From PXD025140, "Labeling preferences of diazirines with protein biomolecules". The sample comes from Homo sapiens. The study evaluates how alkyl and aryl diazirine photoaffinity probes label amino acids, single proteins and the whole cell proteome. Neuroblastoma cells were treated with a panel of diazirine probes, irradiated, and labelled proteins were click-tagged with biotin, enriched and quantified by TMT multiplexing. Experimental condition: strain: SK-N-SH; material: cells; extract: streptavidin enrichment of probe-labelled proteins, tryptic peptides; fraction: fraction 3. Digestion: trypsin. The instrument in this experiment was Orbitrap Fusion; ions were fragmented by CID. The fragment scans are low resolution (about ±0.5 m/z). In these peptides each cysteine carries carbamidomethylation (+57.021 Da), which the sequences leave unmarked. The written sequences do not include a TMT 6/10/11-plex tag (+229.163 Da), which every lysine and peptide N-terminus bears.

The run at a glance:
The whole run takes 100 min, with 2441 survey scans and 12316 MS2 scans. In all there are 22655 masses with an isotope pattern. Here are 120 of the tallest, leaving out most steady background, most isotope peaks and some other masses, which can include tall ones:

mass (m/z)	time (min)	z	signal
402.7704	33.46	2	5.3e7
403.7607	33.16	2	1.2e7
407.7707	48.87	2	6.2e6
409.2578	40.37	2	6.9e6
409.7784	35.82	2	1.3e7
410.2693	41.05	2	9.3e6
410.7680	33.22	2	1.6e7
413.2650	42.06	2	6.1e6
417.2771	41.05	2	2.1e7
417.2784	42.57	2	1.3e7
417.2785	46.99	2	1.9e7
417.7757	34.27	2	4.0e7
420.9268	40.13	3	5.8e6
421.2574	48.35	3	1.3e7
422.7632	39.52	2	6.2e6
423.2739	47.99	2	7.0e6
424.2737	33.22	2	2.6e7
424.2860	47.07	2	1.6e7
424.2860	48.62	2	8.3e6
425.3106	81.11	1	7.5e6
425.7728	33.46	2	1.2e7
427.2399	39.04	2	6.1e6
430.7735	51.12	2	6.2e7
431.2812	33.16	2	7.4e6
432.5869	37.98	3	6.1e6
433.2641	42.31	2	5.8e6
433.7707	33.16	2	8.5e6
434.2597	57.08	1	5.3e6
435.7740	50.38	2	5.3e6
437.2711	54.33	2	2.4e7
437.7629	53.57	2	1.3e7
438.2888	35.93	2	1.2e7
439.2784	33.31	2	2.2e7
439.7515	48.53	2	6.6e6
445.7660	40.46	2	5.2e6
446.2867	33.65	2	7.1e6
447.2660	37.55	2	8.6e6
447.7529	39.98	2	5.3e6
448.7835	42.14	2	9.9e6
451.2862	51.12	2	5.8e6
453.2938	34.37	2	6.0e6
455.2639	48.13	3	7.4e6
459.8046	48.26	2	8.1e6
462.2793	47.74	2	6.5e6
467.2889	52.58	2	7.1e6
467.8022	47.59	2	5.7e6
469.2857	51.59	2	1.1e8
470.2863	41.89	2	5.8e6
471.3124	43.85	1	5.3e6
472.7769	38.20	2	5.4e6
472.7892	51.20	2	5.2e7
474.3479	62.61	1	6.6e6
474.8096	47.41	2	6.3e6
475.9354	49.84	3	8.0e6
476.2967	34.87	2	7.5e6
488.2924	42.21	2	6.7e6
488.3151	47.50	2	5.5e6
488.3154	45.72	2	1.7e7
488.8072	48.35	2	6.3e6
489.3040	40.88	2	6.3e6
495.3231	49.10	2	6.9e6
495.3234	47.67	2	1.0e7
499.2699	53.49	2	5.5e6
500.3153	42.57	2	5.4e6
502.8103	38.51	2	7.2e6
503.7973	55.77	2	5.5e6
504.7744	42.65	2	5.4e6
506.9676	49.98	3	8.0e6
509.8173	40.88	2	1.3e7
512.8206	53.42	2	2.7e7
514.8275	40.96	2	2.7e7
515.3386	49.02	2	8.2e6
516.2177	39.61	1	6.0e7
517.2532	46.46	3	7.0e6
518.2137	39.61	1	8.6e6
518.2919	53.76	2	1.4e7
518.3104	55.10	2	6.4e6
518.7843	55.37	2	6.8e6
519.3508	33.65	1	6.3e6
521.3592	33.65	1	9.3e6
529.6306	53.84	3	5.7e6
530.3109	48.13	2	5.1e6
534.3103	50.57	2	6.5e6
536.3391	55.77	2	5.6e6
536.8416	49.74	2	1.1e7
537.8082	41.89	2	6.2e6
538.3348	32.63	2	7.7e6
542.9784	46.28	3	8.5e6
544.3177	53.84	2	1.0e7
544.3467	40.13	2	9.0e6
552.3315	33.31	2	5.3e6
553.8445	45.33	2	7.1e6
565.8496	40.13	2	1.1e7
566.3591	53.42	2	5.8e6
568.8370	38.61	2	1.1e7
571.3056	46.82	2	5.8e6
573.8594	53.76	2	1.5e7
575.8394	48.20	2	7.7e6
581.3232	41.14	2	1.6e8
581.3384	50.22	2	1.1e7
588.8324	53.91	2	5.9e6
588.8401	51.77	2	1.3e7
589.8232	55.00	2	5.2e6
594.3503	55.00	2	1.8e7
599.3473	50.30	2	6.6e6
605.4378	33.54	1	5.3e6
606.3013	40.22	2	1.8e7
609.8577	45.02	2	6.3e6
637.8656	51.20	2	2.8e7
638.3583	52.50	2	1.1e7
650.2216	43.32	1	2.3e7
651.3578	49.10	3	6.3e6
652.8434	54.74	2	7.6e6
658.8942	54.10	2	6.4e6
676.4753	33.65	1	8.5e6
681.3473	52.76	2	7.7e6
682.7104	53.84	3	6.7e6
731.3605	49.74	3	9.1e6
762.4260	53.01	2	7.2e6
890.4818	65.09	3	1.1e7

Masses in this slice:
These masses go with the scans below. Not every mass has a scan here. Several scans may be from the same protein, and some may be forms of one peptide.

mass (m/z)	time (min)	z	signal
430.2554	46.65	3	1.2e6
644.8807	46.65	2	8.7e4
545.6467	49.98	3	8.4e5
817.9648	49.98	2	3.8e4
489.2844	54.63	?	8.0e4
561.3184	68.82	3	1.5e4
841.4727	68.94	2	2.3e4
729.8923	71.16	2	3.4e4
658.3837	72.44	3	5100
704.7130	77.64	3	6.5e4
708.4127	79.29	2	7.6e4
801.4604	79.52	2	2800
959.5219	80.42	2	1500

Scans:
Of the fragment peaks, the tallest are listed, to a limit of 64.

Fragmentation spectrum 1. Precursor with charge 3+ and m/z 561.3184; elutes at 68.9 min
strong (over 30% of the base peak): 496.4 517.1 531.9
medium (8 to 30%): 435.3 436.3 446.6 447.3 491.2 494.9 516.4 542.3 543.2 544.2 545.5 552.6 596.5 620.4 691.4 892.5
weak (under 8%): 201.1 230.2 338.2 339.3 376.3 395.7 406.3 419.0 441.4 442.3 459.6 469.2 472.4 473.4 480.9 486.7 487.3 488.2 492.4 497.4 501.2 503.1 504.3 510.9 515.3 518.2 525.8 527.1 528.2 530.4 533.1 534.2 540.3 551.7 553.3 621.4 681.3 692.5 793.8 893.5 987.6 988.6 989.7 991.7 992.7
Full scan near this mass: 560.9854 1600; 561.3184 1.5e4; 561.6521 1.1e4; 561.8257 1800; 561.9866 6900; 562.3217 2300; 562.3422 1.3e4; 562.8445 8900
Putative peptide: SLFTDVVAEKD (confidence 99%)
From: Alpha-2-macroglobulin (A2M, Q7SIH1, Bos taurus), a common contaminant
Ions assigned: 491.2 y2, 620.4 y3, 691.4 y4, 395.7 y5^2+, 553.3 y8^2+, 892.5 b6, 446.6 b6^2+, 991.7 b7, 496.4 b7^2+, 531.9 b8^2+, 596.5 b9^2+, 492.4 y2 isotope, 621.4 y3 isotope, 692.5 y4 isotope, 893.5 b6 isotope

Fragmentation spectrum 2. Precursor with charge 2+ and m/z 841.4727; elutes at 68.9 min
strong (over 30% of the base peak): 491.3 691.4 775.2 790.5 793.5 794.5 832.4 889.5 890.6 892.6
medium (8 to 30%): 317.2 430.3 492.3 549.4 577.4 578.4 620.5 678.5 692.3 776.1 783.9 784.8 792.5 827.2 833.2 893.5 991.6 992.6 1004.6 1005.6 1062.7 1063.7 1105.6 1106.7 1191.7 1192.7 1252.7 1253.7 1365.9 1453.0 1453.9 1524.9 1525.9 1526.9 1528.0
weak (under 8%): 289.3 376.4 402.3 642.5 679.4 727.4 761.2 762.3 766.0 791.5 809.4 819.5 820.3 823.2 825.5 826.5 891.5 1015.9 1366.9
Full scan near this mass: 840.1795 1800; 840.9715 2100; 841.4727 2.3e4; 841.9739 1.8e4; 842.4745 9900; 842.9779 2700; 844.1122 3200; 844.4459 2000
Same neutral mass as scan 1, at another charge and at about the same time. Shared peaks include scan 1's b6, b7, y2, y3 and y4.
Putative peptide: SLFTDVVAEKD (confidence 99%)
From: Alpha-2-macroglobulin (A2M, Q7SIH1, Bos taurus), a common contaminant
Ions assigned: 491.3 y2, 620.5 y3, 691.4 y4, 790.5 y5, 889.5 y6, 1004.6 y7, 1105.6 y8, 1252.7 y9, 1365.9 y10, 317.2 b1, 430.3 b2, 577.4 b3, 678.5 b4, 793.5 b5, 892.6 b6, 991.6 b7, 1062.7 b8, 1191.7 b9, 775.2 b10^2+, 289.3 a1, 402.3 a2, 549.4 a3, 832.4 p-H2O^2+, 492.3 y2 isotope, 578.4 b3 isotope, 692.3 y4 isotope, 791.5 y5 isotope, 794.5 b5 isotope, 890.6 y6 isotope, 893.5 b6 isotope, 992.6 b7 isotope, 1005.6 y7 isotope, 1063.7 b8 isotope, 1106.7 y8 isotope, 1192.7 b9 isotope, 1253.7 y9 isotope, 1366.9 y10 isotope

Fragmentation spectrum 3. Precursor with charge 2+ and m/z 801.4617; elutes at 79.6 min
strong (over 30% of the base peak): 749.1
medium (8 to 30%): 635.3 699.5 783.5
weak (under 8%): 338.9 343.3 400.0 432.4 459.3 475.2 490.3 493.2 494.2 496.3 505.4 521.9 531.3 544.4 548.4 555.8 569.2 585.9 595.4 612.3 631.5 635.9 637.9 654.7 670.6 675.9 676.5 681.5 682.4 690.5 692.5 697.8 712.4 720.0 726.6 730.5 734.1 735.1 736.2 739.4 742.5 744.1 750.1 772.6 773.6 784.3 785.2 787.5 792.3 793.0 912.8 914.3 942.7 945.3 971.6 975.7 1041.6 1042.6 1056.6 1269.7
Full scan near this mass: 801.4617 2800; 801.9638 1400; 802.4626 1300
Putative peptide: IITILEEEVQVS (confidence 90%)
From: Alpha-2-macroglobulin (A2M, Q7SIH1, Bos taurus), a common contaminant
Ions assigned: 670.6 b4, 783.5 b5, 1041.6 b7, 1269.7 b9, 544.4 y5-NH3, 914.3 y8-H2O, 784.3 b5 isotope

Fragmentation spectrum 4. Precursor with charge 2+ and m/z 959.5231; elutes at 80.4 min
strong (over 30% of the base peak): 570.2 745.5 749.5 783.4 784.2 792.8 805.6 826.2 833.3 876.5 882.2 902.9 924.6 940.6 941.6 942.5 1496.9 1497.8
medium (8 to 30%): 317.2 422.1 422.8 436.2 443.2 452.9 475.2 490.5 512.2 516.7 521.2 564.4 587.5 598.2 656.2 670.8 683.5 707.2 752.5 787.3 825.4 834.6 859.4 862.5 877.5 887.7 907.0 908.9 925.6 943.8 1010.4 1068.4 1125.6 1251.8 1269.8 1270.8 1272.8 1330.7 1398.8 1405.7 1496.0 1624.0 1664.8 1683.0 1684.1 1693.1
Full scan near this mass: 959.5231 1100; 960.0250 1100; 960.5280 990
Putative peptide: IITILEEEVQVSVCG (confidence 65%)
From: Alpha-2-macroglobulin (A2M, Q7SIH1, Bos taurus), a common contaminant, if the peptide is right
Ions assigned: 422.1 y4, 521.2 y5, 783.4 b5, 1269.8 b9, 1496.9 b11, 1683.0 b13, 317.2 y3-H2O, 859.4 y8-H2O, 1251.8 b9-H2O, 1664.8 b13-H2O, 1497.8 b11 isotope, 1684.1 b13 isotope

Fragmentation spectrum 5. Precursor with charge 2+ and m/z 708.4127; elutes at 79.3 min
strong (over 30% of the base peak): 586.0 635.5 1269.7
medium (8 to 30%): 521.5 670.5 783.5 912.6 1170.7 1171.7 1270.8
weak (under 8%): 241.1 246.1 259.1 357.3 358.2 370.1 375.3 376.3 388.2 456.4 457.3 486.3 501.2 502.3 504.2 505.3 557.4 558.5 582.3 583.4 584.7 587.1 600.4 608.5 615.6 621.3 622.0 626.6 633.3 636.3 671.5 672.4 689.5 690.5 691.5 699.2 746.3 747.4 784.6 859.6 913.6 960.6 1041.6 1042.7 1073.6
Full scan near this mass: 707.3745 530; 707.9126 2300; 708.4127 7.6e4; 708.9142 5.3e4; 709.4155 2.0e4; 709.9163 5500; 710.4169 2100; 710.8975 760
Against scan 3, this peptide measures about 186.10 Da lighter. The peaks in common include that scan's b4, b5, b7 and b9.
Putative peptide: IITILEEEVQ (confidence 99%)
From: Alpha-2-macroglobulin (A2M, Q7SIH1, Bos taurus), a common contaminant
Ions assigned: 246.1 y2, 504.2 y4, 633.3 y5, 746.3 y6, 456.4 b2, 670.5 b4, 783.5 b5, 912.6 b6, 1041.6 b7, 1170.7 b8, 1269.7 b9, 358.2 y3-NH3, 505.3 y4 isotope, 671.5 b4 isotope, 747.4 y6 isotope, 784.6 b5 isotope, 913.6 b6 isotope, 1042.7 b7 isotope, 1171.7 b8 isotope, 1270.8 b9 isotope

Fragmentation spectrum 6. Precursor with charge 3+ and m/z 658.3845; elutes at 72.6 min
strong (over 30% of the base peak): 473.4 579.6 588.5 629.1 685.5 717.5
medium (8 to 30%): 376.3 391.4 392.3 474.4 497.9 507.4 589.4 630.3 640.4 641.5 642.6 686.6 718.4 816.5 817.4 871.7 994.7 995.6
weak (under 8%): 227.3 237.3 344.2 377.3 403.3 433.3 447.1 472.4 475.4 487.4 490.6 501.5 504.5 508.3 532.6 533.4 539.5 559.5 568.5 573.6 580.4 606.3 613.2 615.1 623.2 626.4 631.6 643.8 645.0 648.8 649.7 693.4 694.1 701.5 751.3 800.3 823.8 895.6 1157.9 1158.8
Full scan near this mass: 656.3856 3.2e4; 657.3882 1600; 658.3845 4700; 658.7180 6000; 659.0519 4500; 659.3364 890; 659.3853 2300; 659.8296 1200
Putative peptide: NELVPLVYVEDPK (confidence 99%)
From: Alpha-2-macroglobulin (A2M, Q7SIH1, Bos taurus), a common contaminant
Ions assigned: 376.3 y1, 588.5 y3, 717.5 y4, 816.5 y5, 344.2 b1, 685.5 b4, 895.6 b6, 994.7 b7, 497.9 b7^2+, 1157.9 b8, 579.6 b8^2+, 629.1 b9^2+, 693.4 b10^2+, 473.4 y2 or b2, 589.4 y3 isotope, 686.6 b4 isotope, 718.4 y4 isotope, 817.4 y5 isotope, 995.6 b7 isotope, 1158.8 b8 isotope

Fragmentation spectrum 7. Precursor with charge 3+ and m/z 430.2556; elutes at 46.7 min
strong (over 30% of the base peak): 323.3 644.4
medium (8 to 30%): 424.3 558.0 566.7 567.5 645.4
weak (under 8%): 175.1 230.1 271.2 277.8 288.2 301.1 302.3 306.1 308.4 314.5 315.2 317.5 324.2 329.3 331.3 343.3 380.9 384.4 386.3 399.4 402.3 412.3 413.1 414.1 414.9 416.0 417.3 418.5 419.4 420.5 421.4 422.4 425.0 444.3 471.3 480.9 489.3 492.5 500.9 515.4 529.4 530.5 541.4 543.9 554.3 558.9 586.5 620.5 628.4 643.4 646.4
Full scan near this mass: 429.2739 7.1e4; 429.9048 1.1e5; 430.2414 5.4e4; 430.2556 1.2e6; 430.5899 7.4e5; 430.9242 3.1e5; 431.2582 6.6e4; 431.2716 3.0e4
Putative peptide: VTVDSNLRR (confidence 99%)
From: Alpha-2-macroglobulin (A2M, Q7SIH1, Bos taurus), a common contaminant
Ions assigned: 175.1 y1, 323.3 y5^2+, 480.9 y8^2+, 329.3 b1, 529.4 b3, 644.4 b4, 558.0 b8^2+, 412.3 b2-H2O, 402.3 a2, 424.3 p-H2O^3+

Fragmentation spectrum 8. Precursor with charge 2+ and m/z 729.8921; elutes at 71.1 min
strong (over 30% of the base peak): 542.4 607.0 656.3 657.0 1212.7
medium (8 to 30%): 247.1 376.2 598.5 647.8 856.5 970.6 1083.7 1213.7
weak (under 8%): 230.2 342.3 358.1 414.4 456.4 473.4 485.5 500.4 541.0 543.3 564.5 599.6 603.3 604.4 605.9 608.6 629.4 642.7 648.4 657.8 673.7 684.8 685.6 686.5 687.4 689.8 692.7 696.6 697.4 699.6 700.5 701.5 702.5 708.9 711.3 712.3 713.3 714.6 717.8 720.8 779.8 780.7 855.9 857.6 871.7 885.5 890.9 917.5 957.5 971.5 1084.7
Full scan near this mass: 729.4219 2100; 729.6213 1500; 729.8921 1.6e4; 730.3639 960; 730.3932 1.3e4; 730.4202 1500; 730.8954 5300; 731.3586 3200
Putative peptide: IAQWQNLEVE (confidence 99%)
From: Alpha-2-macroglobulin (A2M, Q7SIH1, Bos taurus), a common contaminant
Ions assigned: 247.1 y2, 376.2 y3, 603.3 y5, 917.5 y7, 414.4 b2, 542.4 b3, 856.5 b5, 970.6 b6, 1083.7 b7, 1212.7 b8, 543.3 b3 isotope, 857.6 b5 isotope, 971.5 b6 isotope, 1084.7 b7 isotope, 1213.7 b8 isotope

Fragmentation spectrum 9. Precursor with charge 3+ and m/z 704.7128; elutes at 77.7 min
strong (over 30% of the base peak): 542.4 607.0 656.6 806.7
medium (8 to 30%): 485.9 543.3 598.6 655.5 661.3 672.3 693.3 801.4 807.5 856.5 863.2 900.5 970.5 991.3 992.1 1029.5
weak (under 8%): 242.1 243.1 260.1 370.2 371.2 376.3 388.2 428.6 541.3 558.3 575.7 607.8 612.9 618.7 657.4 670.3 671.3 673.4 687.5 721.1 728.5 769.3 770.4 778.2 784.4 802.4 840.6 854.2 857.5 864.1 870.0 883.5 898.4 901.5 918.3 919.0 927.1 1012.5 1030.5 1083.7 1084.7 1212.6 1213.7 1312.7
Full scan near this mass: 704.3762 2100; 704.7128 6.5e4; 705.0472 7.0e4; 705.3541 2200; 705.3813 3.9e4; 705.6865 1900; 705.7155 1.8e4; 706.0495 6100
Compared with scan 8, the neutral mass is about 653.35 Da heavier. Shared peaks include scan 8's b3, b5, b6, b7 and b8. Shifted by that mass: scan 8's y2 to 900.5 (y8 here), y3 to 1029.5 (y9 here).
Putative peptide: IAQWQNLEVENGLQQL (confidence 99%)
From: Alpha-2-macroglobulin (A2M, Q7SIH1, Bos taurus), a common contaminant
Ions assigned: 260.1 y2, 388.2 y3, 558.3 y5, 672.3 y6, 801.4 y7, 900.5 y8, 1029.5 y9, 542.4 b3, 728.5 b4, 856.5 b5, 970.5 b6, 485.9 b6^2+, 1083.7 b7, 1212.6 b8, 607.0 b8^2+, 656.6 b9^2+, 721.1 b10^2+, 806.7 b12^2+, 863.2 b13^2+, 927.1 b14^2+, 991.3 b15^2+, 370.2 y3-H2O, 541.3 y5-NH3, 784.4 y7-NH3, 883.5 y8-NH3, 543.3 b3 isotope, 673.4 y6 isotope, 802.4 y7 isotope, 857.5 b5 isotope, 901.5 y8 isotope, 1030.5 y9 isotope, 1084.7 b7 isotope, 1213.7 b8 isotope

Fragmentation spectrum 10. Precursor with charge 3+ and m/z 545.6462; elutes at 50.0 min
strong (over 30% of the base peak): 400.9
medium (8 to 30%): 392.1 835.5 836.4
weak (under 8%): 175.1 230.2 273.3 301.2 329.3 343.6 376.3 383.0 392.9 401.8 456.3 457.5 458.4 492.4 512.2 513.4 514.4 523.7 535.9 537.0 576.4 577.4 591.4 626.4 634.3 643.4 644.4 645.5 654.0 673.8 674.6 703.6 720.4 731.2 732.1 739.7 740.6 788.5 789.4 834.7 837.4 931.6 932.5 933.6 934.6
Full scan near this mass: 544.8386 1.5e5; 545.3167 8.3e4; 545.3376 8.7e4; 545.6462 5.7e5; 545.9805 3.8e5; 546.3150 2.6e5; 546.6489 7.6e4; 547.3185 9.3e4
Putative peptide: VYVEDPKGNR (confidence 99%)
From: Alpha-2-macroglobulin (A2M, Q7SIH1, Bos taurus), a common contaminant
Ions assigned: 400.9 y5^2+, 654.0 y9^2+, 720.4 b4, 835.5 b5, 731.2 b9^2+, 301.2 a1, 392.1 y5-H2O^2+ or y5-NH3^2+, 836.4 b5 isotope

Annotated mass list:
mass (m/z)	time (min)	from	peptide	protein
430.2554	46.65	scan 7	VTVDSNLRR	A2M of Bos taurus, a contaminant
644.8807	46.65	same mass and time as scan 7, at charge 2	VTVDSNLRR	A2M of Bos taurus, a contaminant
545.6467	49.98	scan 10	VYVEDPKGNR	A2M of Bos taurus, a contaminant
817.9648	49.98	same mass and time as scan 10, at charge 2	VYVEDPKGNR	A2M of Bos taurus, a contaminant
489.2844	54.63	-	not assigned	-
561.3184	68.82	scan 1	SLFTDVVAEKD	A2M of Bos taurus, a contaminant
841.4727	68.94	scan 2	SLFTDVVAEKD	A2M of Bos taurus, a contaminant
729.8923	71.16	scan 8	IAQWQNLEVE	A2M of Bos taurus, a contaminant
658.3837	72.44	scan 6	NELVPLVYVEDPK	A2M of Bos taurus, a contaminant
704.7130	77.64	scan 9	IAQWQNLEVENGLQQL	A2M of Bos taurus, a contaminant
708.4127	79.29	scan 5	IITILEEEVQ	A2M of Bos taurus, a contaminant
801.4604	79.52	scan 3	IITILEEEVQVS	A2M of Bos taurus, a contaminant
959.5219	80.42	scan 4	IITILEEEVQVSVCG (uncertain)	A2M of Bos taurus, a contaminant, if the peptide is right

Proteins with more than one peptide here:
- Scans 1, 2, 3, 5, 6, 7, 8, 9 and 10: 8 peptides of Alpha-2-macroglobulin (A2M, Q7SIH1, Bos taurus), a common contaminant. These scans cover residues 72-82, 159-190, 238-249 and 353-361 of its 1510 residues. Scan 4 may belong here too.